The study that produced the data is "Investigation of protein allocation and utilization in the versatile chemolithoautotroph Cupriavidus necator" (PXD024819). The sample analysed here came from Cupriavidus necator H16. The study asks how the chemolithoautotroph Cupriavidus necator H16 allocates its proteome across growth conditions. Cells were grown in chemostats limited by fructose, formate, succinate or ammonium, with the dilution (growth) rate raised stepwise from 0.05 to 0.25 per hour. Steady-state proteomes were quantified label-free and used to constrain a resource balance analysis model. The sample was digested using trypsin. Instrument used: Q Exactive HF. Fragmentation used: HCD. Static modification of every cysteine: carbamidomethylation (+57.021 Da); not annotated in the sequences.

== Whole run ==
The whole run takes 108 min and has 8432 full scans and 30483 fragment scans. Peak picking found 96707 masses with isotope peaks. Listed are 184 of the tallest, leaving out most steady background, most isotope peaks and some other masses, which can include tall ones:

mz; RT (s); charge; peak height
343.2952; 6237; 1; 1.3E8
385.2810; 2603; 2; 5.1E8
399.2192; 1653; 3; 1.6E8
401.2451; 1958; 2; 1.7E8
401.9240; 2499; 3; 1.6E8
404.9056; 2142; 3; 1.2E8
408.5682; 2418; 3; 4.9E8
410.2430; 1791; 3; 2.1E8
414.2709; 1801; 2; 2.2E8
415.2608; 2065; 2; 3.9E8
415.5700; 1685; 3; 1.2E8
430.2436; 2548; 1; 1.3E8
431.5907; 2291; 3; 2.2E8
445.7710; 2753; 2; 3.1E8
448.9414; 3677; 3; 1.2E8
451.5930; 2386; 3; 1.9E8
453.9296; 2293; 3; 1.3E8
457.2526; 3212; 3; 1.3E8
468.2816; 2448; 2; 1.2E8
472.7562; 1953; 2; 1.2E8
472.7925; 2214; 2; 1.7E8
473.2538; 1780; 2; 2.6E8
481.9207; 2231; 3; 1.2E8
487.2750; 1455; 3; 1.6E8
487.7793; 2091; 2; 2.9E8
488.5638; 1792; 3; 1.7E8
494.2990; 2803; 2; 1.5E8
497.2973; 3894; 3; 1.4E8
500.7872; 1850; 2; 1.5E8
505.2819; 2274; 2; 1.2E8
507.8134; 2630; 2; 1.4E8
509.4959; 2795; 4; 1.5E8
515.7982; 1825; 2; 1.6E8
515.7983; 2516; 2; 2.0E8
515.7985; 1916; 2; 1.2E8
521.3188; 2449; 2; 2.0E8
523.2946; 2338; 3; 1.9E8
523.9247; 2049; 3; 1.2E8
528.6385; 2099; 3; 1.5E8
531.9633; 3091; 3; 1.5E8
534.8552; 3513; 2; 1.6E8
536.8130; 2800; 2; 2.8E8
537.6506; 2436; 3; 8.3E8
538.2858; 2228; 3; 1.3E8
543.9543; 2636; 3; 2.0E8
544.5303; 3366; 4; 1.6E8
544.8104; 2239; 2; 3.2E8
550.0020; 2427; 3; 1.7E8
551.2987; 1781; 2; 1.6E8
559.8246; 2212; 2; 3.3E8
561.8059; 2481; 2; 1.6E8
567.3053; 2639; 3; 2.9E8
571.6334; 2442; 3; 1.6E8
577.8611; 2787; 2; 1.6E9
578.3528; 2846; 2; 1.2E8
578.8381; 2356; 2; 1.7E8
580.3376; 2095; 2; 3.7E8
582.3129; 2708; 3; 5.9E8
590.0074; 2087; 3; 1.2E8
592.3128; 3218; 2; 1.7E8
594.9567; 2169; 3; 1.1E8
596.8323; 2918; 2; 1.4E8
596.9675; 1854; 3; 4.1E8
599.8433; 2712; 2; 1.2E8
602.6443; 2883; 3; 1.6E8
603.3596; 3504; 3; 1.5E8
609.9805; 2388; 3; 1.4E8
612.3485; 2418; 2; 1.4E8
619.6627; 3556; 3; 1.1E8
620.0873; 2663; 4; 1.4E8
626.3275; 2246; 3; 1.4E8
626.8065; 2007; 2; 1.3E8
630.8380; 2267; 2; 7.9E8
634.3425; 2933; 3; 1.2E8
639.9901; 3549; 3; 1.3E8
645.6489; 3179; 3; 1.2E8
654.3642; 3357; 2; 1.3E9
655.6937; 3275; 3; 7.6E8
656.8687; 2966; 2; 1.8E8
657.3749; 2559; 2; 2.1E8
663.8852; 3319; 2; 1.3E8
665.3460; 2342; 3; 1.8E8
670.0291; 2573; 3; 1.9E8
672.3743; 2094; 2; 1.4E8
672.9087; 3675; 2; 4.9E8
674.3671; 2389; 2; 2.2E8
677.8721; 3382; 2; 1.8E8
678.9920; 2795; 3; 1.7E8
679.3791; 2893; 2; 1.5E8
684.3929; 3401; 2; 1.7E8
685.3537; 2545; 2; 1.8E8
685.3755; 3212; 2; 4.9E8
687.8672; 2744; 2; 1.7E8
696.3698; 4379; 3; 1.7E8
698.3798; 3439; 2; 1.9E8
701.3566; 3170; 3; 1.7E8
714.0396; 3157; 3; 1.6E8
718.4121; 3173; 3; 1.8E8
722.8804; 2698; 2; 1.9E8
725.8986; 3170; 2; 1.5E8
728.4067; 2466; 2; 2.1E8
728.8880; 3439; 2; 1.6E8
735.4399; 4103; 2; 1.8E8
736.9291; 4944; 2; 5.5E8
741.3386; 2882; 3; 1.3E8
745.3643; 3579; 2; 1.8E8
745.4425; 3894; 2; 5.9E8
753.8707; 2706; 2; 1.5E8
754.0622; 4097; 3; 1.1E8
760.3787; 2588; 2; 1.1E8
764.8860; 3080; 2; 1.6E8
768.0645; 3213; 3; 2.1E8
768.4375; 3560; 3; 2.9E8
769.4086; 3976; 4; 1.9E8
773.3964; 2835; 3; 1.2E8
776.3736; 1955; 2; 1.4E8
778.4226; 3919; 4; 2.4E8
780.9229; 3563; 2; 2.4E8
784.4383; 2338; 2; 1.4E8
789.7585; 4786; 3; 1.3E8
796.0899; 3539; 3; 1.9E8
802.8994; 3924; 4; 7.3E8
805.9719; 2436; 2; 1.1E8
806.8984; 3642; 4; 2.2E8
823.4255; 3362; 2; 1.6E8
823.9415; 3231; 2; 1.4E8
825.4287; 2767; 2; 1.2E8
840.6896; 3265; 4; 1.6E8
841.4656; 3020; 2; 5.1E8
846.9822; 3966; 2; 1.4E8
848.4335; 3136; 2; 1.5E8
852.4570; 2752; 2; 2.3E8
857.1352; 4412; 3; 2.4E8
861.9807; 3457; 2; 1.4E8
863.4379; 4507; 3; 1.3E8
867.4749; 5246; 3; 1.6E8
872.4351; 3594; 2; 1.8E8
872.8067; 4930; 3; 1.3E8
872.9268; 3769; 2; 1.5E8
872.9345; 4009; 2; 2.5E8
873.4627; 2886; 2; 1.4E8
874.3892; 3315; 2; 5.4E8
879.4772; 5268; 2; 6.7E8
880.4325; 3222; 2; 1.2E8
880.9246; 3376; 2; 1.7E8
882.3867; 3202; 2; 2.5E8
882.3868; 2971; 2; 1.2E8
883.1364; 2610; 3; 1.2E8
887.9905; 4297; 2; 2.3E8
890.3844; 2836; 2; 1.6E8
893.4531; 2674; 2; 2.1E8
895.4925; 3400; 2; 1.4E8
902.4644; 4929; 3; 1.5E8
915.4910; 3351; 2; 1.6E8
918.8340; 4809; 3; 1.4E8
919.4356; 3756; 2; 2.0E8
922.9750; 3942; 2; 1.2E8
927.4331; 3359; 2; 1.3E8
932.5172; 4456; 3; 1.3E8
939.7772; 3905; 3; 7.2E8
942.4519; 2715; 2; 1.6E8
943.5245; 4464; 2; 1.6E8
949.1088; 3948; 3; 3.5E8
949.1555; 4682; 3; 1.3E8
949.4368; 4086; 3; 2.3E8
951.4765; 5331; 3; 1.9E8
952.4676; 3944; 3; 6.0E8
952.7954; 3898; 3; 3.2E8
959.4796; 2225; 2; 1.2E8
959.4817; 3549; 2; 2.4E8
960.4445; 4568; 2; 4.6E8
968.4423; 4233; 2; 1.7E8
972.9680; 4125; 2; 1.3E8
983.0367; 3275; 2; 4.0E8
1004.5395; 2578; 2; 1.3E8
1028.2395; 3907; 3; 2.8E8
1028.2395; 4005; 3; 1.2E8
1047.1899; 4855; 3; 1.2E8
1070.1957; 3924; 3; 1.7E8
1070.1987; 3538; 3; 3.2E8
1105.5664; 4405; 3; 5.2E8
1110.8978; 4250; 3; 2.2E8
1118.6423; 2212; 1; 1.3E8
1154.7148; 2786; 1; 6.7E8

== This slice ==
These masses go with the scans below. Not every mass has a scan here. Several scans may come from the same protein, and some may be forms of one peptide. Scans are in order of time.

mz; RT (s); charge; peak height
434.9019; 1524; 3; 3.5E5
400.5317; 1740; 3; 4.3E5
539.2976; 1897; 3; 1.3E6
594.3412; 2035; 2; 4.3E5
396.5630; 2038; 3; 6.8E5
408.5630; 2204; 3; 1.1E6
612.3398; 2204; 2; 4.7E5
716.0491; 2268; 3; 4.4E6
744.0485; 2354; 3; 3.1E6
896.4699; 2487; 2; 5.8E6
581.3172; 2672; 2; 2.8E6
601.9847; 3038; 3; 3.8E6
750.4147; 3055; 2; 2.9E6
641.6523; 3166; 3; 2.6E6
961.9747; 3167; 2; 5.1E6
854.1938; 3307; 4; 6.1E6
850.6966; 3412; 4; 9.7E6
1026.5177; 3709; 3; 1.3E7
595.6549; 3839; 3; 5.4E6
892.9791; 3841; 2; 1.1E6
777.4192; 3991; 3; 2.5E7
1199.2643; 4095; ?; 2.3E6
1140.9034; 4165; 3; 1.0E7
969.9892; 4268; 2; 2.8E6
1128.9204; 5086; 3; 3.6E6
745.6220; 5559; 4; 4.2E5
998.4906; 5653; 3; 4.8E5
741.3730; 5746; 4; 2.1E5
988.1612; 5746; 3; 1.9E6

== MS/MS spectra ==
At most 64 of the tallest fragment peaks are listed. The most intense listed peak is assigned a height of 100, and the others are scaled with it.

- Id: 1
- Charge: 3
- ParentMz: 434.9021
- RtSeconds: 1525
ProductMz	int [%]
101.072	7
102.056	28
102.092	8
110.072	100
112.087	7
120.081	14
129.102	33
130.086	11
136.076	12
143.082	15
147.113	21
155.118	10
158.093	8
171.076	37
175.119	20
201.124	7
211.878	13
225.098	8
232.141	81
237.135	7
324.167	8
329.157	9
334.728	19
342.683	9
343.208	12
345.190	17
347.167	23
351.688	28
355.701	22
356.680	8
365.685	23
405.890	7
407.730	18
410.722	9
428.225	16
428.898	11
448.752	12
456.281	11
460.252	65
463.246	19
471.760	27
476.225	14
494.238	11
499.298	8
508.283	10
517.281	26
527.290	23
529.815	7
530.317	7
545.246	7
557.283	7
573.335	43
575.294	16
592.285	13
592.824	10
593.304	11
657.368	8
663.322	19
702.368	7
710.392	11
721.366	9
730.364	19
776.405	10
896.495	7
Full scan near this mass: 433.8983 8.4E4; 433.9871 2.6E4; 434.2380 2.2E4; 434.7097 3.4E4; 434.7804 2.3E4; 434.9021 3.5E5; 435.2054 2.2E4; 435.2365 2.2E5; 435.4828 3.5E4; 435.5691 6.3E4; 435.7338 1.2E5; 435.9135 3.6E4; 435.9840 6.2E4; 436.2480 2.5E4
Candidates:
- (+26)-SGVHSVHIIDGR (90%)
Fragment matches: [(110.072, "imm H"), (232.141, "y2"), (460.252, "y4"), (573.335, "y5"), (171.076, "b2"), (517.281, "y9++"), (347.167, "y3"), (365.685, "b7++"), (355.701, "y6++"), (175.119, "y1"), (730.364, "b7"), (345.190, "y9+++"), (575.294, "b6-H2O"), (143.082, "a2"), (476.225, "b5-H2O"), (448.752, "y8++"), (428.898, "parent-H2O+++"), (494.238, "b5"), (593.304, "b6"), (710.392, "y6"), (329.157, "y3-H2O"), (356.680, "b7-H2O++"), (324.167, "VHS internal"), (158.093, "y1-NH3"), (225.098, "HS internal"), (237.135, "VH internal"), (112.087, "imm R-NH3"), (896.495, "y8"), (702.368, "a7")]

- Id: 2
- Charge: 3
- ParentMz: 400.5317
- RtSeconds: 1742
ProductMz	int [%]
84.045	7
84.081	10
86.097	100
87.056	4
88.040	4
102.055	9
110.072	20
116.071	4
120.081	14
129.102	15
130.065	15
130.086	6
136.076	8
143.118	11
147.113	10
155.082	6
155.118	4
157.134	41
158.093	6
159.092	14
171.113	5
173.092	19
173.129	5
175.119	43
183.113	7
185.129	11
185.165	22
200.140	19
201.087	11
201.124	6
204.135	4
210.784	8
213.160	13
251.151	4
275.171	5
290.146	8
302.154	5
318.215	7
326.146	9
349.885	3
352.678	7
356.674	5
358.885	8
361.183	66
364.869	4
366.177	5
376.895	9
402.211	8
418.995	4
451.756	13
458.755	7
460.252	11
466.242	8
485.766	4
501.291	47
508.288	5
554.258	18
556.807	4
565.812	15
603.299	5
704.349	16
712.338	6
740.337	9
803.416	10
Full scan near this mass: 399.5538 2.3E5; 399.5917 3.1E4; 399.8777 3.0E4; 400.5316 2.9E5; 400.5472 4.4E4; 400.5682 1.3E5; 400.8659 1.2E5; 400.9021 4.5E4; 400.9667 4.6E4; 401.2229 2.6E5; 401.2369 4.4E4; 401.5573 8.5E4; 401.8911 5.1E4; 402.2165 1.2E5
Candidates:
- STHIDWVADR (99%)
Fragment matches: [(86.097, "imm L/I"), (361.183, "y3"), (175.119, "y1"), (110.072, "imm H"), (554.258, "b5"), (159.092, "imm W"), (460.252, "y4"), (740.337, "b6"), (326.146, "b3"), (290.146, "y2"), (712.338, "a6"), (158.093, "y1-NH3"), (366.177, "HID internal"), (88.040, "imm D")]

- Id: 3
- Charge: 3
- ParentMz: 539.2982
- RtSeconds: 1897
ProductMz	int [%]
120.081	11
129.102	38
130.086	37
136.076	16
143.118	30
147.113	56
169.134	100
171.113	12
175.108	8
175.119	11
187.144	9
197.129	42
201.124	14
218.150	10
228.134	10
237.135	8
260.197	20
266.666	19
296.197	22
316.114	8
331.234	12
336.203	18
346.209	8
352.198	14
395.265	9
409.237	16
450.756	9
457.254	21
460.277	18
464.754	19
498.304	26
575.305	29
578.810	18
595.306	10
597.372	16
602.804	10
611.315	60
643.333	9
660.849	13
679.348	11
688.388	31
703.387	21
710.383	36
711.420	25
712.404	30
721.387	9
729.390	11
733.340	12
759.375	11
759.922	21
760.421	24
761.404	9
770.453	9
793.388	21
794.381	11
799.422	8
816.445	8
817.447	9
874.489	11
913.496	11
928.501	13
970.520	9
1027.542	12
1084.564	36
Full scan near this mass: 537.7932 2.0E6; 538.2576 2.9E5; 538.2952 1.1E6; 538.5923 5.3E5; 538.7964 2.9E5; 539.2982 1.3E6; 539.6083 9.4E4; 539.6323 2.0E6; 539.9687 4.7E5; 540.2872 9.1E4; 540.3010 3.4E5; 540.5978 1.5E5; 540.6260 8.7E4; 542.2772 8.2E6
Candidates:
- PVVVHGGGPQIDEALK (99%)
Fragment matches: [(169.134, "a2"), (611.315, "y12++"), (147.113, "y1"), (197.129, "b2"), (129.102, "y1-H2O"), (130.086, "y1-NH3"), (1084.564, "y11"), (710.383, "y14++"), (688.388, "y6"), (575.305, "y5"), (760.421, "y15++ M+1"), (296.197, "b3"), (457.254, "y8++"), (759.922, "y15++"), (703.387, "b8"), (260.197, "y2"), (464.754, "b10++"), (266.666, "b5++"), (336.203, "VVH internal"), (578.810, "b12++"), (460.277, "y4"), (352.198, "b8++"), (660.849, "y13++"), (928.501, "b10"), (1027.542, "y10"), (331.234, "y3"), (913.496, "y8"), (602.804, "y12-NH3++"), (643.333, "b13++"), (970.520, "y9"), (817.447, "y7 M+1"), (395.265, "b4"), (316.114, "DEA internal"), (816.445, "y7"), (799.422, "y7-NH3"), (237.135, "VH internal")]

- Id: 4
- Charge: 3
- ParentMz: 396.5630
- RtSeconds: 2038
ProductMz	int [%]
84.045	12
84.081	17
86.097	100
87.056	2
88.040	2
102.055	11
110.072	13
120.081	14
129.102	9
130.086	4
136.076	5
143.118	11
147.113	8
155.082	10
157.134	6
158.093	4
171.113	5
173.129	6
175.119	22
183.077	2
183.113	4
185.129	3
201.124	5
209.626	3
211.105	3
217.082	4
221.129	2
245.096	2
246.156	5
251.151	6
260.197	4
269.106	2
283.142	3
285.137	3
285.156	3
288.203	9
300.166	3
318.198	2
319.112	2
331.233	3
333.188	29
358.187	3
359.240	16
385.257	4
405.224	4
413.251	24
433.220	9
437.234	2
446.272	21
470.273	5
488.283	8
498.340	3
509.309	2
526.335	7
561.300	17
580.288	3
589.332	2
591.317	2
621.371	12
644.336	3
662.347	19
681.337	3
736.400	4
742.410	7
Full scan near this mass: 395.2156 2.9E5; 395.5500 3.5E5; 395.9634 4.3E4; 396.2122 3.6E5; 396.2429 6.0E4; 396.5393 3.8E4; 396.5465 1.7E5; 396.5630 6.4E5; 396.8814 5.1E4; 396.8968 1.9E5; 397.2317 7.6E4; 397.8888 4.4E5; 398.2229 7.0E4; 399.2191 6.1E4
Candidates:
- KGNLLTDLSAR (99%)
Fragment matches: [(86.097, "imm L/I"), (333.188, "y3"), (413.251, "b4"), (175.119, "y1"), (446.272, "y4"), (662.347, "y6"), (84.081, "imm K-NH3"), (561.300, "y5"), (526.335, "b5"), (742.410, "b7"), (173.129, "LS-CO internal"), (201.124, "LS internal"), (246.156, "y2"), (217.082, "TD internal"), (183.113, "LS-H2O internal"), (385.257, "a4"), (158.093, "y1-NH3"), (283.142, "b3-NH3"), (498.340, "a5"), (300.166, "b3"), (644.336, "y6-H2O"), (285.156, "GNL internal"), (509.309, "b5-NH3"), (87.056, "imm N"), (88.040, "imm D")]
Probable co-eluting peptide: EALHFTEALR/3 at m/z 396.21, with y2 288.203, y3 359.240, y4 488.283, y5 589.332, y6 736.400

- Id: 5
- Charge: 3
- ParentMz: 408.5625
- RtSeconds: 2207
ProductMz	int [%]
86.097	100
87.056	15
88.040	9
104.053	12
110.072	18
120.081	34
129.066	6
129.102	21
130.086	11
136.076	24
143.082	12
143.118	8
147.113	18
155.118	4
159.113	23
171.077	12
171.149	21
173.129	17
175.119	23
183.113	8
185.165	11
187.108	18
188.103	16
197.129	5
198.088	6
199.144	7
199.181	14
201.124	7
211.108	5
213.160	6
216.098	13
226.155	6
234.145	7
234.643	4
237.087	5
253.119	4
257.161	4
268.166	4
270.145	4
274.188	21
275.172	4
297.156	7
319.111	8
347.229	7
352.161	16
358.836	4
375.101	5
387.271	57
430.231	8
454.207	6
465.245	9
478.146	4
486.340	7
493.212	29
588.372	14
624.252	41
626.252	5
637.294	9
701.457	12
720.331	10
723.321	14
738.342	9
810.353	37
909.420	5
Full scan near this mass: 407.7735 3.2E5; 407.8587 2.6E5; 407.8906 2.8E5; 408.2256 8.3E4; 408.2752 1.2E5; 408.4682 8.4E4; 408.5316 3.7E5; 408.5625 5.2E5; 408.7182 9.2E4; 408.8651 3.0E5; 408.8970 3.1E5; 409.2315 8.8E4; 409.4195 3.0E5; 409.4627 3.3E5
Candidates:
- DVHIGDTVIVR (99%)
Fragment matches: [(86.097, "imm L/I"), (387.271, "y3"), (175.119, "y1"), (274.188, "y2"), (187.108, "a2"), (110.072, "imm H"), (352.161, "b3"), (720.331, "b7-H2O"), (738.342, "b7"), (88.040, "a1"), (465.245, "b4"), (637.294, "b6"), (486.340, "y4"), (257.161, "y2-NH3")]

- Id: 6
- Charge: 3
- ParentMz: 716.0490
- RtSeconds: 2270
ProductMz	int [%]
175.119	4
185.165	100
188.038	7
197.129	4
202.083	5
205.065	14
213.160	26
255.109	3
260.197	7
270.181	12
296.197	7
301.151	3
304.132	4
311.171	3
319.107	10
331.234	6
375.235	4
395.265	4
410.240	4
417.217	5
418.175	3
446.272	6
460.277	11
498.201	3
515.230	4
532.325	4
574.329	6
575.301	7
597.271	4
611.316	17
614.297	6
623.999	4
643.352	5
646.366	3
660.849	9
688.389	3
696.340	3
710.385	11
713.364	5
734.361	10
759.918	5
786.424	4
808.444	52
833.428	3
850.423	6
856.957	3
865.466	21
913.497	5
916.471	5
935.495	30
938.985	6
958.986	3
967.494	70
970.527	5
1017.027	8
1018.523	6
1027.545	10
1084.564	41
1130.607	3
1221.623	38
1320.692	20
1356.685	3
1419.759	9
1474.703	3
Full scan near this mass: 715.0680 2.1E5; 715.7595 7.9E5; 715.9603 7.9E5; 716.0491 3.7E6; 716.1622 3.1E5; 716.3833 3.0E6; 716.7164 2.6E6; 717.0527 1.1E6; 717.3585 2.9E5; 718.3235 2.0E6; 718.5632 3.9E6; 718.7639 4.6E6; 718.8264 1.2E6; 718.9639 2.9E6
Compared with scan 3, this peptide measures about 530.25 Da heavier. Shared peaks include scan 3's y8, y9, y10, y11, y12++, y13++, y14++ and y15++.
Candidates:
- LVGM(ox)NPVVVHGGGPQIDEALK (99%)
Fragment matches: [(185.165, "a2"), (967.494, "y19++"), (808.444, "y16++"), (1084.564, "y11"), (1221.623, "y12"), (935.495, "y19-CH4SO++"), (213.160, "b2"), (865.466, "y17++"), (1320.692, "y13"), (611.316, "y12++"), (205.065, "GM(ox) internal"), (270.181, "b3"), (460.277, "y4"), (710.385, "y14++"), (319.107, "GM(ox)N internal"), (1027.545, "y10"), (660.849, "y13++"), (1419.759, "y14"), (1017.027, "y20++"), (575.301, "y5"), (260.197, "y2"), (296.197, "PVV internal"), (331.234, "y3"), (938.985, "y18++"), (759.918, "y15++"), (913.497, "y8"), (417.217, "b4"), (970.527, "y9"), (410.240, "NPVV internal"), (197.129, "PV internal"), (532.325, "PVVVH internal"), (395.265, "PVVV internal"), (304.132, "VGM(ox) internal"), (786.424, "b16++"), (856.957, "y17-NH3++"), (311.171, "NPV internal"), (688.389, "y6"), (958.986, "y19-NH3++"), (418.175, "VGM(ox)N internal")]

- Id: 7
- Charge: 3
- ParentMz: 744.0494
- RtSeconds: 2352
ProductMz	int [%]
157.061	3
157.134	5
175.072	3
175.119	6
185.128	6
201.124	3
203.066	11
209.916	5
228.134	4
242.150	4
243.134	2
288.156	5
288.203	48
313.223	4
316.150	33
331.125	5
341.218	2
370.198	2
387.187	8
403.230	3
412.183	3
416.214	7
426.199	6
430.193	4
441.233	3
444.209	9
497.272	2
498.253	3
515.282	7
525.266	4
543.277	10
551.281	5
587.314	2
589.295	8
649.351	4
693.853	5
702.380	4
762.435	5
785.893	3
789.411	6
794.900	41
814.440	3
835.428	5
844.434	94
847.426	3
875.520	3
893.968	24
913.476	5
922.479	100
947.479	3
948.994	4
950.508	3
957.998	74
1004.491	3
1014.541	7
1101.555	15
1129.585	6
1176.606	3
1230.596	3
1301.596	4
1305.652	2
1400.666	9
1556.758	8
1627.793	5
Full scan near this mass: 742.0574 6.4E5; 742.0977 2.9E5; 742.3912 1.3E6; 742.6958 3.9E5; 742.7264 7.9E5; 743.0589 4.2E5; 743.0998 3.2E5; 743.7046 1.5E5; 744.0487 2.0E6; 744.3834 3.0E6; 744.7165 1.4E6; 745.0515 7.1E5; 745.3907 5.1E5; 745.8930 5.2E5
Candidates:
- SDIAGVVTTREPGGTSLGEDLR (99%)
Fragment matches: [(922.479, "y18++"), (844.434, "b9"), (957.998, "y19++"), (288.203, "y2"), (794.900, "y15++"), (316.150, "b3"), (893.968, "y17++"), (1101.555, "y11"), (203.066, "b2"), (543.277, "b6"), (444.209, "b5"), (387.187, "b4"), (589.295, "y5"), (1014.541, "y20++"), (515.282, "a6"), (416.214, "a5"), (185.128, "IA internal"), (789.411, "y7"), (1129.585, "b11"), (175.119, "y1"), (426.199, "b5-H2O"), (913.476, "y18-H2O++"), (288.156, "a3"), (157.134, "IA-CO internal"), (835.428, "y16-H2O++"), (693.853, "y13++"), (551.281, "y11++"), (525.266, "b6-H2O"), (242.150, "IAG internal"), (228.134, "AGV internal"), (702.380, "y6"), (948.994, "y19-H2O++"), (175.072, "a2"), (201.124, "VT internal"), (403.230, "y3"), (947.479, "y9"), (1230.596, "y12"), (785.893, "y15-H2O++"), (341.218, "IAGV internal")]

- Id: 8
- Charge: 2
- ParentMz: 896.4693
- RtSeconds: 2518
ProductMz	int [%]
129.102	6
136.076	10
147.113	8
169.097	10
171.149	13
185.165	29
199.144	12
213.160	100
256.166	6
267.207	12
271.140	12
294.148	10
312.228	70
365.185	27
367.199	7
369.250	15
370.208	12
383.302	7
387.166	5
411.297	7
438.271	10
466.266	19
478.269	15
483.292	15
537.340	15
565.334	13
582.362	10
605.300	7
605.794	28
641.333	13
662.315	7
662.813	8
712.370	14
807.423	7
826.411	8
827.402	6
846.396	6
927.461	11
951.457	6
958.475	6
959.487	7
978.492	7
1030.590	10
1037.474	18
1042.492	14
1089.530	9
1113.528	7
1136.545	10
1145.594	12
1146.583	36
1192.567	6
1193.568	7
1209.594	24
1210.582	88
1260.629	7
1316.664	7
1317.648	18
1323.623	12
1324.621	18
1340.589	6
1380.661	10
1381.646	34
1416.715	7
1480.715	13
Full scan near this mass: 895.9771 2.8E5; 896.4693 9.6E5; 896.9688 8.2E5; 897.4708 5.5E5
Candidates: unidentified

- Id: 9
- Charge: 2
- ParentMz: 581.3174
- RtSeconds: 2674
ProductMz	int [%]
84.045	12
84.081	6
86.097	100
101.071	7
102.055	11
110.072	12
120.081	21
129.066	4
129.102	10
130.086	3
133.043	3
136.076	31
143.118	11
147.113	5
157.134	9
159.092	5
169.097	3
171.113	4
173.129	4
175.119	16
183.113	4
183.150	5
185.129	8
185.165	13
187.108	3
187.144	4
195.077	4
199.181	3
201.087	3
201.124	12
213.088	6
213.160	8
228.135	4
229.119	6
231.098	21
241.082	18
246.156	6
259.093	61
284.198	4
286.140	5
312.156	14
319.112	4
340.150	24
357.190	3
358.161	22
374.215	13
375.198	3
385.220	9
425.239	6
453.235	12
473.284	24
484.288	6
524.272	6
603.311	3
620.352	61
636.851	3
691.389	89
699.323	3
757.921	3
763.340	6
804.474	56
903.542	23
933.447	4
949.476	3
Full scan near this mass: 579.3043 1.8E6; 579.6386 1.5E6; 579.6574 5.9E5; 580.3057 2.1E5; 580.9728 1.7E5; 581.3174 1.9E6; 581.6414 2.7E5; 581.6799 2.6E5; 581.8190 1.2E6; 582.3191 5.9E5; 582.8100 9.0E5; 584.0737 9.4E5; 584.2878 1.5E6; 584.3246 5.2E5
Candidates:
- EEVLAFVQAR (99%)
Fragment matches: [(86.097, "imm L/I"), (691.389, "y6"), (259.093, "b2"), (620.352, "y5"), (804.474, "y7"), (473.284, "y4"), (340.150, "b3-H2O"), (903.542, "y8"), (358.161, "b3"), (231.098, "a2"), (120.081, "imm F"), (241.082, "b2-H2O"), (175.119, "y1"), (185.165, "VL-CO internal"), (374.215, "y3"), (84.045, "imm E-H2O"), (453.235, "b4-H2O"), (102.055, "a1"), (157.134, "LA-CO internal"), (213.160, "VL internal"), (185.129, "LA internal"), (101.071, "imm Q"), (246.156, "y2"), (524.272, "b5-H2O"), (228.135, "VQ internal"), (284.198, "VLA internal"), (357.190, "y3-NH3")]
Probable co-eluting peptide: DLGLCLDEAR/2 at m/z 581.28, with b2 229.119, b3 286.140, y3 375.198, y5 603.311, y6 763.340, y8 933.447

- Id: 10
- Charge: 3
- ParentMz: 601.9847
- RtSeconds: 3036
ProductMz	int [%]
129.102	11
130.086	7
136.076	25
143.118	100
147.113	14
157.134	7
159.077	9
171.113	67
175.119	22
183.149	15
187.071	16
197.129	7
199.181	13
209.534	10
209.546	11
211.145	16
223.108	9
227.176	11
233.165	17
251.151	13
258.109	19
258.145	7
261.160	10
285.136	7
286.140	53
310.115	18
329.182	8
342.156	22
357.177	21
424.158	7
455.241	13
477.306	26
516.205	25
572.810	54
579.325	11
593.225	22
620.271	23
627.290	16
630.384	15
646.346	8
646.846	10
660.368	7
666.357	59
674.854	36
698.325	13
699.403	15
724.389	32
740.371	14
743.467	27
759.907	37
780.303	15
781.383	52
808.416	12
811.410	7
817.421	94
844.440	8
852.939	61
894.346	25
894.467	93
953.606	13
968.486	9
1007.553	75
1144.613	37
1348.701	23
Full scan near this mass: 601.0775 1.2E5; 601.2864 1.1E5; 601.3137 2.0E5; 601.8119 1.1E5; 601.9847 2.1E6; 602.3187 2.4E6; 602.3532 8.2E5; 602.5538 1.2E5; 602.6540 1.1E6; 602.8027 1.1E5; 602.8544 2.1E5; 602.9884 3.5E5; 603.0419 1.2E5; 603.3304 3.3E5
Candidates:
- VADAVGFHLLDSGALYR (99%)
Fragment matches: [(143.118, "a2"), (817.421, "y15++"), (894.467, "y8"), (1007.553, "y9"), (171.113, "b2"), (852.939, "y16++"), (666.357, "y6"), (572.810, "y10++"), (286.140, "b3"), (781.383, "y7"), (759.907, "y14++"), (1144.613, "y10"), (674.854, "y12++"), (724.389, "y13++"), (136.076, "imm Y"), (1348.701, "y12"), (175.119, "y1"), (342.156, "GFH internal"), (357.177, "b4"), (258.109, "ADA internal"), (187.071, "AD internal"), (199.181, "LL-CO internal"), (455.241, "GFHL internal"), (251.151, "HL internal"), (808.416, "y15-H2O++"), (227.176, "LL internal"), (579.325, "y5"), (646.846, "y11++ M+1"), (159.077, "AD-CO internal"), (329.182, "a4"), (646.346, "y11++"), (285.136, "FH internal"), (258.145, "a3")]

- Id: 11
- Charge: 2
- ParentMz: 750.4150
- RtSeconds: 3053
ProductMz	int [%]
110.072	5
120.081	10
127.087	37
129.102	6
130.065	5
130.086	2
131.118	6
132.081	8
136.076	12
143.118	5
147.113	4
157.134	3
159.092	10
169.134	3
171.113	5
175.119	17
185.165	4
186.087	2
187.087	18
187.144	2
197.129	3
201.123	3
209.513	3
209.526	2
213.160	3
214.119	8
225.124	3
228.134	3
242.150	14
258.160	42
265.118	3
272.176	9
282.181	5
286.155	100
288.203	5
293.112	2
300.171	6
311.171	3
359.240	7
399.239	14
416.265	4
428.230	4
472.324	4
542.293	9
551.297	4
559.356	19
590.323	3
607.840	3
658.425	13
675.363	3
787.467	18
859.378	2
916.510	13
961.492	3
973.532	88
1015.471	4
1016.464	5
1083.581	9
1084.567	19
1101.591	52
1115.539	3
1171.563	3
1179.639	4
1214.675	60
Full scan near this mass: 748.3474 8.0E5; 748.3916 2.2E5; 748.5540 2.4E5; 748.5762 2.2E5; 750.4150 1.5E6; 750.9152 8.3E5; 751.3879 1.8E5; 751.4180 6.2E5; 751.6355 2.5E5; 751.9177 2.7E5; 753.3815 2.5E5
Candidates:
- VWLQGEEVSLAIR (99%)
Fragment matches: [(286.155, "b2"), (973.532, "y9"), (1214.675, "y11"), (1101.591, "y10"), (258.160, "a2"), (1084.567, "y10-NH3"), (559.356, "y5"), (787.467, "y7"), (175.119, "y1"), (242.150, "LQ internal"), (399.239, "b3"), (658.425, "y6"), (916.510, "y8"), (159.092, "imm W"), (542.293, "y10-H2O++"), (272.176, "WL-CO internal"), (1083.581, "y10-H2O"), (359.240, "y3"), (300.171, "WL internal"), (288.203, "y2"), (472.324, "y4"), (428.230, "WLQ internal"), (551.297, "y10++"), (607.840, "y11++"), (201.123, "SL internal"), (186.087, "QG internal")]

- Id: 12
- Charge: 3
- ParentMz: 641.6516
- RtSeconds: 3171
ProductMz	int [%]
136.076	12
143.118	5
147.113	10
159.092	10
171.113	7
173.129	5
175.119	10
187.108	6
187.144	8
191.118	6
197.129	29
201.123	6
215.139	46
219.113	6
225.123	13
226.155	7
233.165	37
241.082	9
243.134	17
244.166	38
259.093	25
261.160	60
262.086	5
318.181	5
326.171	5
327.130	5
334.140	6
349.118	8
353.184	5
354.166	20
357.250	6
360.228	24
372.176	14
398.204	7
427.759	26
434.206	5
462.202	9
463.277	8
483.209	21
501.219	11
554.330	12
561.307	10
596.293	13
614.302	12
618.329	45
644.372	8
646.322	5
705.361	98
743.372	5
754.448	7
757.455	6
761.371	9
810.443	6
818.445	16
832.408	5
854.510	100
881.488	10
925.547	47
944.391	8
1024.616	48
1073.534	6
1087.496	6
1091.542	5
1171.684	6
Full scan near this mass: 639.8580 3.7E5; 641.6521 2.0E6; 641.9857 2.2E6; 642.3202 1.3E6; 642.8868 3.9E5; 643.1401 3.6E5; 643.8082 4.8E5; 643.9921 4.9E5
Candidates:
- EIEELFADGTISGGM(ox)LPK (99%)
Fragment matches: [(705.361, "y7"), (261.160, "LF internal"), (215.139, "a2"), (618.329, "y6"), (244.166, "y2"), (233.165, "LF-CO internal"), (259.093, "EE internal"), (483.209, "b4-H2O"), (354.166, "b3-H2O"), (243.134, "b2"), (818.445, "y8"), (372.176, "b3"), (596.293, "b5-H2O"), (225.123, "b2-H2O"), (614.302, "b5"), (554.330, "y6-CH4SO"), (501.219, "b4"), (147.113, "y1"), (561.307, "y5"), (241.082, "EE-H2O internal"), (761.371, "b6"), (349.118, "SGGM(ox) internal"), (754.448, "y8-CH4SO"), (226.155, "y2-H2O"), (1087.496, "b10-H2O"), (201.123, "IS internal"), (357.250, "y3"), (334.140, "FAD internal"), (219.113, "FA internal"), (1073.534, "y11-H2O"), (191.118, "FA-CO internal"), (173.129, "IS-CO internal"), (646.322, "y13-H2O++"), (262.086, "GGM(ox) internal"), (353.184, "y7++"), (1091.542, "y11"), (832.408, "b7")]

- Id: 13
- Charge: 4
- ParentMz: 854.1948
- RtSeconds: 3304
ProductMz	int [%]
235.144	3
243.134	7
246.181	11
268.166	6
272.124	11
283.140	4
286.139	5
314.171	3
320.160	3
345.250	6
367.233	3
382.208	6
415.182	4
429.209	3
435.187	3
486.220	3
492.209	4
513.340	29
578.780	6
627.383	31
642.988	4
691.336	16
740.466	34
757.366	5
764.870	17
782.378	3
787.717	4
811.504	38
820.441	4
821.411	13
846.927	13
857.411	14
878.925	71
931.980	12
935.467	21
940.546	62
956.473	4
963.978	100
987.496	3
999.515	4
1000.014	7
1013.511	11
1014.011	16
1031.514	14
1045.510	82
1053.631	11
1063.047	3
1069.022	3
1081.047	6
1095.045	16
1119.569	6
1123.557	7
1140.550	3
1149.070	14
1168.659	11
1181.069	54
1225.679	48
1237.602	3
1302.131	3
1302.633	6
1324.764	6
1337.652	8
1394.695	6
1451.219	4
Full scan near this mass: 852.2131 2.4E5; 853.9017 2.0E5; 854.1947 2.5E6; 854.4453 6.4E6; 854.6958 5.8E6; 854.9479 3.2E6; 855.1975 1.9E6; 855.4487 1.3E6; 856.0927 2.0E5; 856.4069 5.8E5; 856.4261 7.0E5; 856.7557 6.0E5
Candidates:
- RLQM(ox)PDRENPGAFIDIGYVGDIEAINPAVVK (99%)
Fragment matches: [(963.978, "b17++"), (1045.510, "b18++"), (878.925, "b15++"), (940.546, "y9"), (1181.069, "b21++"), (1225.679, "y12"), (811.504, "y8"), (740.466, "y7"), (627.383, "y6"), (513.340, "y5"), (935.467, "b16++"), (764.870, "b13++"), (691.336, "b12++"), (1095.045, "b19++"), (821.411, "b14++"), (1053.631, "y10"), (1168.659, "y11"), (246.181, "y2"), (272.124, "VGD internal"), (1337.652, "b24++"), (1123.557, "b20++"), (243.134, "IE internal"), (382.208, "NPAV internal"), (578.780, "b9++"), (345.250, "y3"), (1302.633, "b23++ M+1"), (268.166, "PAV internal"), (757.366, "b6"), (286.139, "DIG internal"), (415.182, "GDIE internal"), (642.988, "b17+++"), (1451.219, "b26++"), (787.717, "b21+++"), (283.140, "NPA internal"), (367.233, "PAVV internal"), (320.160, "GYV internal"), (435.187, "YVGD internal"), (1302.131, "b23++"), (314.171, "IEA internal"), (1237.602, "b22++")]

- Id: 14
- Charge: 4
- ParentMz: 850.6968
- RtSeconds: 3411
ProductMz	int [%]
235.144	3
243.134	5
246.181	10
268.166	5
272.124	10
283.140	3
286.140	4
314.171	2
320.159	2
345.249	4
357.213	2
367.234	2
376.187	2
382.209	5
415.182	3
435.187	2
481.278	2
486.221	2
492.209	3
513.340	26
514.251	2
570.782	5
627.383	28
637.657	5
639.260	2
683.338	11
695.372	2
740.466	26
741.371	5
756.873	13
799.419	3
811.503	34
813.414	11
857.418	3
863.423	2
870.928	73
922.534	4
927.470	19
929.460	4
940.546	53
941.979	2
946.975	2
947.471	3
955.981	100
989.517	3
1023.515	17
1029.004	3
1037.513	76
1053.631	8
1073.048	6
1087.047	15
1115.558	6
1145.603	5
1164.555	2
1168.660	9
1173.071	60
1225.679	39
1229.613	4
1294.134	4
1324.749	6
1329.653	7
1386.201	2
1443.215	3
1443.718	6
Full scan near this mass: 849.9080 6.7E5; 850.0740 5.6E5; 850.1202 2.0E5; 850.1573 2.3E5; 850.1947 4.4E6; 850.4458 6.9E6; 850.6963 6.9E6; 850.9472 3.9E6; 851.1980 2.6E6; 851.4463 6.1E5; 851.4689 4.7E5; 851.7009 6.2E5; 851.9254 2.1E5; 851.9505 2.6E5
Candidates:
- RLQMPDRENPGAFIDIGYVGDIEAINPAVVK as its M+2 isotope (99%)
Fragment matches: [(955.981, "b17++"), (1037.513, "b18++"), (870.928, "b15++"), (1173.071, "b21++"), (940.546, "y9"), (1225.679, "y12"), (811.503, "y8"), (627.383, "y6"), (740.466, "y7"), (513.340, "y5"), (927.470, "b16++"), (1087.047, "b19++"), (756.873, "b13++"), (813.414, "b14++"), (683.338, "b12++"), (246.181, "y2"), (272.124, "VGD internal"), (1168.660, "y11"), (1053.631, "y10"), (1329.653, "b24++"), (1115.558, "b20++"), (1324.749, "y13"), (1443.718, "b26++ M+1"), (570.782, "b9++"), (243.134, "IE internal"), (741.371, "b6"), (382.209, "NPAV internal"), (268.166, "PAV internal"), (637.657, "b17+++"), (286.140, "DIG internal"), (1294.134, "b23++"), (345.249, "y3"), (1229.613, "b22++"), (922.534, "y9-H2O"), (1029.004, "b18-NH3++"), (947.471, "b17-NH3++"), (283.140, "NPA internal"), (1443.215, "b26++"), (415.182, "GDIE internal"), (320.159, "GYV internal"), (946.975, "b17-H2O++"), (376.187, "FID internal"), (367.234, "PAVV internal"), (314.171, "IEA internal"), (1386.201, "b25++"), (435.187, "YVGD internal"), (1164.555, "b21-NH3++")]

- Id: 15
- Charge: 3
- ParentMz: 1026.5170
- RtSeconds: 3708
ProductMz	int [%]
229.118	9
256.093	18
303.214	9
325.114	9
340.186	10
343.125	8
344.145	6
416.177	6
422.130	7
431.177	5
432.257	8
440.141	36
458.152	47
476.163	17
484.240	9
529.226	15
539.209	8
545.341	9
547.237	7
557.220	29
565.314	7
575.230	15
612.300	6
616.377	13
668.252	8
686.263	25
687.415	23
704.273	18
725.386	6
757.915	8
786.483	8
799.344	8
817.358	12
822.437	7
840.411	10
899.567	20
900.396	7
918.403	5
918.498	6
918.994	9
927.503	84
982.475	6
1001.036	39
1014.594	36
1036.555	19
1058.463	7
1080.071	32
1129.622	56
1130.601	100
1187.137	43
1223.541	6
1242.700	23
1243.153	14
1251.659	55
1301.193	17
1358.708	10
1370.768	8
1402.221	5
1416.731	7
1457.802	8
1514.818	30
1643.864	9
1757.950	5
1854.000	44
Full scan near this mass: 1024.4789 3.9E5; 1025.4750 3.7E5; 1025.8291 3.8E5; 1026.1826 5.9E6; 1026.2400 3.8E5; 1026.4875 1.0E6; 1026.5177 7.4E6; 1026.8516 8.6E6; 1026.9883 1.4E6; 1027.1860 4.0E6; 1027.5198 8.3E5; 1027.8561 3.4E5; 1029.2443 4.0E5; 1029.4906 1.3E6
Candidates: not identified

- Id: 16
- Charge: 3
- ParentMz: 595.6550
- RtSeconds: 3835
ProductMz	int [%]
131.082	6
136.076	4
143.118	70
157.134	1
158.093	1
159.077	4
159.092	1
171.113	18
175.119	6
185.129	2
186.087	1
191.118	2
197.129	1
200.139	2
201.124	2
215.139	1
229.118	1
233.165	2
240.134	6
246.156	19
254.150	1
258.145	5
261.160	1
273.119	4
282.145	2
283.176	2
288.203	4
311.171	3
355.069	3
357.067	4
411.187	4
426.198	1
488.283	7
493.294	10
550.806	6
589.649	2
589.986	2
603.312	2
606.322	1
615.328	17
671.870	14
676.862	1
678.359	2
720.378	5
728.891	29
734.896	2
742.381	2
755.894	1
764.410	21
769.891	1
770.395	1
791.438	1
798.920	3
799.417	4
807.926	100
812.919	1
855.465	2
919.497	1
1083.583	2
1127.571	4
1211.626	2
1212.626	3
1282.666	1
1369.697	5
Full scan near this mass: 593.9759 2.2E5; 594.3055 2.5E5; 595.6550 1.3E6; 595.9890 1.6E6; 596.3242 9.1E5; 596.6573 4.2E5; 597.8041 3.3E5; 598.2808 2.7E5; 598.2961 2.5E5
Candidates:
- GISANIEDLLRDLEAR (99%)
Fragment matches: [(807.926, "y14++"), (143.118, "a2"), (728.891, "y12++"), (764.410, "y13++"), (246.156, "y2"), (171.113, "b2"), (615.328, "y10++"), (671.870, "y11++"), (493.294, "y8++"), (488.283, "y4"), (131.082, "SA-CO internal"), (240.134, "b3-H2O"), (175.119, "y1"), (550.806, "y9++"), (720.378, "y12-NH3++"), (258.145, "b3"), (799.417, "y14-NH3++"), (159.077, "SA internal"), (273.119, "SAN internal"), (798.920, "y14-H2O++"), (311.171, "b4-H2O"), (1212.626, "y10-NH3"), (201.124, "IS internal"), (742.381, "y6-NH3"), (603.312, "y5"), (589.986, "parent-H2O+++ M+1"), (855.465, "y7-NH3"), (589.649, "parent-H2O+++"), (1083.583, "y9-NH3"), (606.322, "y10-H2O++"), (229.118, "DL internal"), (426.198, "b5-NH3"), (158.093, "y1-NH3"), (186.087, "AN internal"), (755.894, "y13-NH3++")]

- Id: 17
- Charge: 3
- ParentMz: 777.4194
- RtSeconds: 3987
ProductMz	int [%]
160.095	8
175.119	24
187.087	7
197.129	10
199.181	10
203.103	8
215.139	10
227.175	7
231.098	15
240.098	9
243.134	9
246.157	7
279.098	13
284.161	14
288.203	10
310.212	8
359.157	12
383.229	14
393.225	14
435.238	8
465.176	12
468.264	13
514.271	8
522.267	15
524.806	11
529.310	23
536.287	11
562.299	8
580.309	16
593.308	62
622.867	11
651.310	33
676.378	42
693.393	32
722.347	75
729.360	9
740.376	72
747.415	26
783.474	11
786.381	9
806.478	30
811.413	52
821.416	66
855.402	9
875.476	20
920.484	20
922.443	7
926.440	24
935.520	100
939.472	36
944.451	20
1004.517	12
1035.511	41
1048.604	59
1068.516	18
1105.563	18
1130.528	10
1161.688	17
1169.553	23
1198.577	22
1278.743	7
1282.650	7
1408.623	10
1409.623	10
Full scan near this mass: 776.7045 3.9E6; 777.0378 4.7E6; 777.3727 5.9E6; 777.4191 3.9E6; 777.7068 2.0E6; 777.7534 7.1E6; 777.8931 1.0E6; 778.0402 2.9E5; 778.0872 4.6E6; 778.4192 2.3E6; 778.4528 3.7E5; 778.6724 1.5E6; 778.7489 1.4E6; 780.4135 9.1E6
Candidates:
- IEHSLLLEILTEQAFGTM(ox)IR (99%)
Fragment matches: [(935.520, "b8"), (740.376, "y6"), (593.308, "y5"), (1048.604, "b9"), (811.413, "y7"), (676.378, "y6-CH4SO"), (939.472, "y8"), (693.393, "b6"), (806.478, "b7"), (747.415, "y7-CH4SO"), (175.119, "y1"), (1169.553, "y10"), (529.310, "y5-CH4SO"), (875.476, "y8-CH4SO"), (1068.516, "y9"), (1105.563, "y10-CH4SO"), (1161.688, "b10"), (580.309, "b5"), (231.098, "TE internal"), (468.264, "b8++"), (359.157, "TEQ internal"), (1004.517, "y9-CH4SO"), (536.287, "y4"), (524.806, "b9++"), (622.867, "b11-H2O++"), (199.181, "LL-CO internal"), (288.203, "y2"), (215.139, "a2"), (243.134, "b2"), (435.238, "y3"), (562.299, "b5-H2O"), (203.103, "TE-CO internal"), (227.175, "LL internal"), (922.443, "y8-NH3"), (1282.650, "y11")]

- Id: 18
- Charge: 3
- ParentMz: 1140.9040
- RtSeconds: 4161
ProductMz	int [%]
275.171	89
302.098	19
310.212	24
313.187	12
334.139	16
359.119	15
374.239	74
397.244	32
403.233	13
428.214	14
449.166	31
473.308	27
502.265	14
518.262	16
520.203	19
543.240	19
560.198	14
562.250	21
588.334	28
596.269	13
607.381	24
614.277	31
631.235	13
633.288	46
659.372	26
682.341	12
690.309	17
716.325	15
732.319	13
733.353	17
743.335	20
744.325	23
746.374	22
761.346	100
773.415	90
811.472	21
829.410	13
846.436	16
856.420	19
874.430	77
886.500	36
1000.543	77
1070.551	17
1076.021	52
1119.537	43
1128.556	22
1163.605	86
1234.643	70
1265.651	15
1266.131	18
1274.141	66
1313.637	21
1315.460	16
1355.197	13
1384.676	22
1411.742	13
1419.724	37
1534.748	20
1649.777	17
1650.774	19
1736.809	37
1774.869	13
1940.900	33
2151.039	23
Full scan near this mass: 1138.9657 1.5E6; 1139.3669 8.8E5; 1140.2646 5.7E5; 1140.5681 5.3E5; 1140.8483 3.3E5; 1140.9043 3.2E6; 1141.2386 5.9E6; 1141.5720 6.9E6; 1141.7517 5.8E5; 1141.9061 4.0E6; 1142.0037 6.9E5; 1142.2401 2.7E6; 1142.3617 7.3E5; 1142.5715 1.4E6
Candidates:
- ALQDDAFIPVISPIGFSDDGQAYNINADVVAGK (99%)
Fragment matches: [(761.346, "b7"), (773.415, "y8"), (275.171, "y3"), (1163.605, "y11"), (1000.543, "y10"), (874.430, "b8"), (374.239, "y4"), (1234.643, "y12"), (1274.141, "y25++"), (1076.021, "y21++"), (1119.537, "y22++"), (1419.724, "y14"), (1736.809, "y17"), (886.500, "y9"), (1940.900, "y19"), (397.244, "PVIS internal"), (614.277, "b6"), (449.166, "DDAF internal"), (588.334, "y6"), (473.308, "y5"), (659.372, "y7"), (310.212, "IPV internal"), (607.381, "PVISPI internal"), (2151.039, "y21"), (744.325, "b7-NH3"), (1534.748, "y15"), (743.335, "b7-H2O"), (1650.774, "y16 M+1"), (543.240, "b5"), (302.098, "DDA internal"), (856.420, "b8-H2O"), (733.353, "a7"), (1070.551, "b10"), (1649.777, "y16"), (334.139, "DAF internal"), (846.436, "a8"), (359.119, "QDD internal"), (428.214, "b4"), (502.265, "PIGFS internal"), (596.269, "b6-H2O"), (313.187, "b3")]

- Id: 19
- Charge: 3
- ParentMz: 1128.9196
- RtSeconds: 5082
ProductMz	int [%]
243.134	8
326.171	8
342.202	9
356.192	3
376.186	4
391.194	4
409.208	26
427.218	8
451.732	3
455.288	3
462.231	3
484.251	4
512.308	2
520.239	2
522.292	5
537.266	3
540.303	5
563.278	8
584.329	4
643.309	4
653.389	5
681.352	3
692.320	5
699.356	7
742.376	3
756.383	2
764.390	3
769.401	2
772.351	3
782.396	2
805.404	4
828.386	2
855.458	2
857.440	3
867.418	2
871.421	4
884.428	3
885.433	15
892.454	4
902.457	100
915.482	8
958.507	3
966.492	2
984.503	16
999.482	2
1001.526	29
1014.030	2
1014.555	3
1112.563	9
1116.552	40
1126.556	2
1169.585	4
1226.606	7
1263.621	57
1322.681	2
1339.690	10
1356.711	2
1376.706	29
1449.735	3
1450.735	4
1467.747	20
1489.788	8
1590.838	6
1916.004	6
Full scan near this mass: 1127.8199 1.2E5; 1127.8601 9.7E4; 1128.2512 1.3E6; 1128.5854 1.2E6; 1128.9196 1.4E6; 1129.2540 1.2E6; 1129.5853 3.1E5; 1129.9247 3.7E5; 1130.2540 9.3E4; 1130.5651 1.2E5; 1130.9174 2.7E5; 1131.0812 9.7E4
Candidates:
- LEVLEDWVQGGLQPDLTLLFDVPLETASER as its M+2 isotope (99%)
Fragment matches: [(902.457, "y8"), (1263.621, "y11"), (1116.552, "y10"), (1376.706, "y12"), (1001.526, "y9"), (1467.747, "b13"), (984.503, "b8"), (885.433, "b7"), (1339.690, "b12"), (1112.563, "b9"), (342.202, "b3"), (563.278, "y5"), (427.218, "PDLT internal"), (1489.788, "y13"), (243.134, "b2"), (326.171, "PDL internal"), (1226.606, "b11"), (699.356, "b6"), (1916.004, "y17"), (1590.838, "y14"), (653.389, "PDLTLL internal"), (540.303, "PDLTL internal"), (692.320, "y6"), (584.329, "b5"), (391.194, "y3"), (1169.585, "b10"), (1450.735, "b13-H2O M+1"), (376.186, "LFD internal"), (805.404, "y7"), (451.732, "y8++"), (857.440, "a7"), (1449.735, "b13-H2O"), (356.192, "QGGL internal"), (455.288, "b4"), (958.507, "y17++"), (462.231, "y4"), (681.352, "b6-H2O"), (867.418, "b7-H2O"), (966.492, "b8-H2O")]

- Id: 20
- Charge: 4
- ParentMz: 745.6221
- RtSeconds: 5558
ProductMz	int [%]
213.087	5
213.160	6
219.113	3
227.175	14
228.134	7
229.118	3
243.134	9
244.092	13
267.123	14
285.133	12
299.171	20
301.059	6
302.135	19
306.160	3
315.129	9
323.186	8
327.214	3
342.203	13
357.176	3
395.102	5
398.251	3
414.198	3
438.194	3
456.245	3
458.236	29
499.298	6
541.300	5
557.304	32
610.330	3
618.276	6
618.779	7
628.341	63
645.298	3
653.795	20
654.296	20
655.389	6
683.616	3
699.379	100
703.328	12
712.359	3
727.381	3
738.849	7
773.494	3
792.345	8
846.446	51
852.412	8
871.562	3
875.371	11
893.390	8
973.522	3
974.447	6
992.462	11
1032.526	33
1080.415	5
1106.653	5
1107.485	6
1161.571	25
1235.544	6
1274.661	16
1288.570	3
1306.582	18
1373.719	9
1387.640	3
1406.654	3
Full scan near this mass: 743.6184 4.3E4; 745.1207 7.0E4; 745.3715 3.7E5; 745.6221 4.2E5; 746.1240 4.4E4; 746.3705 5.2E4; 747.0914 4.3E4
Candidates:
- LLDTSDM(ox)TVDQAVAQVLEWFAAVRPDA as its M+2 isotope (99%)
Fragment matches: [(699.379, "y7"), (628.341, "y6"), (846.446, "y8"), (1032.526, "y9"), (557.304, "y5"), (458.236, "y4"), (1161.571, "y10"), (299.171, "QAV internal"), (302.135, "y3"), (1306.582, "b12"), (1274.661, "y11"), (227.175, "b2"), (244.092, "DQ internal"), (342.203, "b3"), (992.462, "b9"), (243.134, "LE internal"), (315.129, "DQA internal"), (1373.719, "y12"), (893.390, "b8"), (792.345, "b7"), (228.134, "QV internal"), (1107.485, "b10"), (213.160, "VL internal"), (974.447, "b9-H2O"), (1235.544, "b11"), (213.087, "PD internal"), (1288.570, "b12-H2O"), (219.113, "FA internal"), (610.330, "y6-H2O"), (229.118, "LD internal"), (414.198, "VDQA internal"), (306.160, "y6-NH3++"), (1387.640, "b13-H2O"), (398.251, "AAVR internal"), (327.214, "AVR internal")]

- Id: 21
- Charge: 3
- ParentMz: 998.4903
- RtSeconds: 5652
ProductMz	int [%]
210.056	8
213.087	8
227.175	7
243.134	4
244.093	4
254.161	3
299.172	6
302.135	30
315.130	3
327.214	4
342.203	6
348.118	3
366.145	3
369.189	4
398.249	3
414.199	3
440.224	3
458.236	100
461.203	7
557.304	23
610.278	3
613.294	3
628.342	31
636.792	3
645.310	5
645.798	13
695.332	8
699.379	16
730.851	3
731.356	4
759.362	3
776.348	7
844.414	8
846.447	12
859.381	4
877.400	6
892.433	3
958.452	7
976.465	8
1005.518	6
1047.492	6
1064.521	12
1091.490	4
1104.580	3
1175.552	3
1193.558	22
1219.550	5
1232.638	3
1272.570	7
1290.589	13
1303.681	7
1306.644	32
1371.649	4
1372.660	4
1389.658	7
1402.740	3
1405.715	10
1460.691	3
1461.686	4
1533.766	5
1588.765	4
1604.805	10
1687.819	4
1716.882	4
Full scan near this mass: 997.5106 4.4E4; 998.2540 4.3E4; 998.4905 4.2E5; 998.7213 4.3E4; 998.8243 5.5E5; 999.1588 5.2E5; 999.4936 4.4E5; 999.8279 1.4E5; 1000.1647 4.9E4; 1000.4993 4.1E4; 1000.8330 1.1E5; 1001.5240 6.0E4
Candidates:
- LLDTSDMTVDQAVAQVLEW(diox)FAAVRPDA (90%)
Fragment matches: [(458.236, "y4"), (1306.644, "y11"), (628.342, "y6"), (302.135, "y3"), (557.304, "y5"), (1193.558, "y10"), (699.379, "y7"), (1290.589, "b12"), (846.447, "y8"), (1064.521, "y9"), (1604.805, "y14"), (1405.715, "y12"), (213.087, "PD internal"), (976.465, "b9"), (1272.570, "b12-H2O"), (461.203, "LEW(diox) internal"), (776.348, "b7"), (958.452, "b9-H2O"), (1389.658, "b13"), (227.175, "b2"), (299.172, "QAV internal"), (342.203, "b3"), (1047.492, "y9-NH3"), (877.400, "b8"), (1533.766, "y13"), (1219.550, "b11"), (645.310, "b6"), (1588.765, "b15"), (369.189, "RPD internal"), (1687.819, "b16"), (243.134, "LE internal"), (1091.490, "b10"), (859.381, "b8-H2O"), (244.093, "DQ internal"), (1372.660, "b13-H2O M+1"), (1371.649, "b13-H2O"), (1461.686, "b14 M+1"), (327.214, "AVR internal"), (1175.552, "y10-H2O"), (440.224, "y4-H2O"), (1460.691, "b14"), (254.161, "RP internal"), (366.145, "W(diox)F internal"), (398.249, "AAVR internal"), (414.199, "VDQA internal"), (315.130, "DQA internal"), (348.118, "EW(diox) internal")]

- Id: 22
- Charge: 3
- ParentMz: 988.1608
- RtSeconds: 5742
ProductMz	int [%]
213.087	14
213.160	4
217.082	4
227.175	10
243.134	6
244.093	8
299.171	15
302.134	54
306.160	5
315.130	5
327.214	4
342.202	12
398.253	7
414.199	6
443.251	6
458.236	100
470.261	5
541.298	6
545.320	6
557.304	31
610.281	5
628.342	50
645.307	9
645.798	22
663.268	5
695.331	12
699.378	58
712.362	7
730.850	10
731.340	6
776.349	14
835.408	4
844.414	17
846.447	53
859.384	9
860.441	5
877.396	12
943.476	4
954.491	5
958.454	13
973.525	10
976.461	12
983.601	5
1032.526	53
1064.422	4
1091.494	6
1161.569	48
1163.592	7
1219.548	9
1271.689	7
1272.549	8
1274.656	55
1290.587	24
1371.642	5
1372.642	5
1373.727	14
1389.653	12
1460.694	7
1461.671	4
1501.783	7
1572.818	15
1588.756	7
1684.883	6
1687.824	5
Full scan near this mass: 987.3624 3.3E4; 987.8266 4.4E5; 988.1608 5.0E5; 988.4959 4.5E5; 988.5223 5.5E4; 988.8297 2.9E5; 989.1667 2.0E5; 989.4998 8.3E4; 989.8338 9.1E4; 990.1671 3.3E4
Candidates:
- LLDTSDMTVDQAVAQVLEWFAAVRPDA as its M+1 isotope (99%)
Fragment matches: [(458.236, "y4"), (699.378, "y7"), (1274.656, "y11"), (302.134, "y3"), (1032.526, "y9"), (846.447, "y8"), (628.342, "y6"), (1161.569, "y10"), (557.304, "y5"), (1290.587, "b12"), (299.171, "QAV internal"), (1572.818, "y14"), (776.349, "b7"), (213.087, "PD internal"), (1373.727, "y12"), (958.454, "b9-H2O"), (877.396, "b8"), (976.461, "b9"), (1389.653, "b13"), (342.202, "b3"), (227.175, "b2"), (645.307, "b6"), (859.384, "b8-H2O"), (1219.548, "b11"), (244.093, "DQ internal"), (1501.783, "y13"), (1460.694, "b14"), (398.253, "AAVR internal"), (1588.756, "b15"), (1091.494, "b10"), (443.251, "b4"), (243.134, "LE internal"), (414.199, "VDQA internal"), (1687.824, "b16"), (1372.642, "b13-NH3"), (470.261, "QVLE internal"), (315.130, "DQA internal"), (1371.642, "b13-H2O"), (306.160, "y6-NH3++"), (213.160, "VL internal"), (327.214, "AVR internal"), (217.082, "DT internal")]

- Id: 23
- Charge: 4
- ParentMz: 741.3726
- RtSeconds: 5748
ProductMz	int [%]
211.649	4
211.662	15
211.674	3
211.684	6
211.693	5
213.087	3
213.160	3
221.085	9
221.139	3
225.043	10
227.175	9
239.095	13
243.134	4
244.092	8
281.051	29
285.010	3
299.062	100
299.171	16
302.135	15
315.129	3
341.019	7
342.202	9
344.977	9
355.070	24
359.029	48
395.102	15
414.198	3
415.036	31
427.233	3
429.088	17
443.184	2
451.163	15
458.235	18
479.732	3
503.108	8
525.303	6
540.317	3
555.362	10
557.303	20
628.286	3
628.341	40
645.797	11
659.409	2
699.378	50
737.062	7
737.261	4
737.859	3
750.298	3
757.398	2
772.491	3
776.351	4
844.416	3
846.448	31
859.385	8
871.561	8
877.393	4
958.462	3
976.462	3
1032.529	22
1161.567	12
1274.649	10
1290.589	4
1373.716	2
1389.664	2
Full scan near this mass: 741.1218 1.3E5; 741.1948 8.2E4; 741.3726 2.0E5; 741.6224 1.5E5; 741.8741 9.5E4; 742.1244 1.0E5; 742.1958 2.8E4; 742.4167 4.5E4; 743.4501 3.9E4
Candidates:
- LLDTSDMTVDQAVAQVLEWFAAVRPDA as its M+1 isotope (99%)
Fragment matches: [(699.378, "y7"), (628.341, "y6"), (846.448, "y8"), (1032.529, "y9"), (557.303, "y5"), (458.235, "y4"), (299.171, "QAV internal"), (302.135, "y3"), (1161.567, "y10"), (1274.649, "y11"), (227.175, "b2"), (342.202, "b3"), (859.385, "b8-H2O"), (877.393, "b8"), (1290.589, "b12"), (776.351, "b7"), (315.129, "DQA internal"), (414.198, "VDQA internal"), (958.462, "b9-H2O"), (976.462, "b9"), (1389.664, "b13"), (1373.716, "y12")]

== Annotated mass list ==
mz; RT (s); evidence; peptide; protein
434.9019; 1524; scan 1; (+26)-SGVHSVHIIDGR; argB
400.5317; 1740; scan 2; STHIDWVADR; tmk
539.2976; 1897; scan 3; PVVVHGGGPQIDEALK; argB
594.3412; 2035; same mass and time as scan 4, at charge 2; KGNLLTDLSAR; argB
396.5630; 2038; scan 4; KGNLLTDLSAR; argB
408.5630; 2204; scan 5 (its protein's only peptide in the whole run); DVHIGDTVIVR; ligA (rests on one peptide)
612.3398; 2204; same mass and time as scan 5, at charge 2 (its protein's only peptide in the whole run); DVHIGDTVIVR; ligA (rests on one peptide)
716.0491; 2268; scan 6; LVGM(ox)NPVVVHGGGPQIDEALK; argB
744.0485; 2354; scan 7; SDIAGVVTTREPGGTSLGEDLR; tmk
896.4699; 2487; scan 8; unknown; -
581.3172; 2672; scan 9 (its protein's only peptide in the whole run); EEVLAFVQAR; DNA mismatch repair protein MutS (Q0KDM1) (rests on one peptide)
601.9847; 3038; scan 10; VADAVGFHLLDSGALYR; cmk
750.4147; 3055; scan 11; VWLQGEEVSLAIR; cmk
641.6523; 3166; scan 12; EIEELFADGTISGGM(ox)LPK; argB
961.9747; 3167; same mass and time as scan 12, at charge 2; EIEELFADGTISGGM(ox)LPK; argB
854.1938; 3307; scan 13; RLQM(ox)PDRENPGAFIDIGYVGDIEAINPAVVK; argB
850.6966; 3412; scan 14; RLQMPDRENPGAFIDIGYVGDIEAINPAVVK as its M+2 isotope; argB
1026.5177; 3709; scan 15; unknown; -
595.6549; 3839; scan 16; GISANIEDLLRDLEAR; cmk
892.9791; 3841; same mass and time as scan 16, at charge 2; GISANIEDLLRDLEAR; cmk
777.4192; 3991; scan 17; IEHSLLLEILTEQAFGTM(ox)IR; argB
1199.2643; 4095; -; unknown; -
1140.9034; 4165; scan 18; ALQDDAFIPVISPIGFSDDGQAYNINADVVAGK; argB
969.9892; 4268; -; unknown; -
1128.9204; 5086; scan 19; LEVLEDWVQGGLQPDLTLLFDVPLETASER as its M+2 isotope; tmk
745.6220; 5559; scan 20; LLDTSDM(ox)TVDQAVAQVLEWFAAVRPDA as its M+2 isotope; cmk
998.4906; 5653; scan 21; LLDTSDMTVDQAVAQVLEW(diox)FAAVRPDA; cmk
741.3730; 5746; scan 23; LLDTSDMTVDQAVAQVLEWFAAVRPDA as its M+1 isotope; cmk
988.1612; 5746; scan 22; LLDTSDMTVDQAVAQVLEWFAAVRPDA as its M+1 isotope; cmk

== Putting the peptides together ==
- Scans 1, 3, 4, 6, 12, 13, 14, 17 and 18: 8 peptides of Acetylglutamate kinase (argB, Q0KF61). These scans cover residues 67-87, 148-211, 234-262 and 272-303 of its 305 residues.
- Scans 2, 7 and 19: 3 peptides of Thymidylate kinase (tmk, Q0KBC0). These scans cover residues 17-26, 31-52 and 115-144 of its 203 residues.
- Scans 10, 11, 16, 20, 21, 22 and 23: 4 peptides of Cytidylate kinase (cmk, Q0KDH7). These scans cover residues 24-40, 75-87, 161-176 and 196-222 of its 222 residues.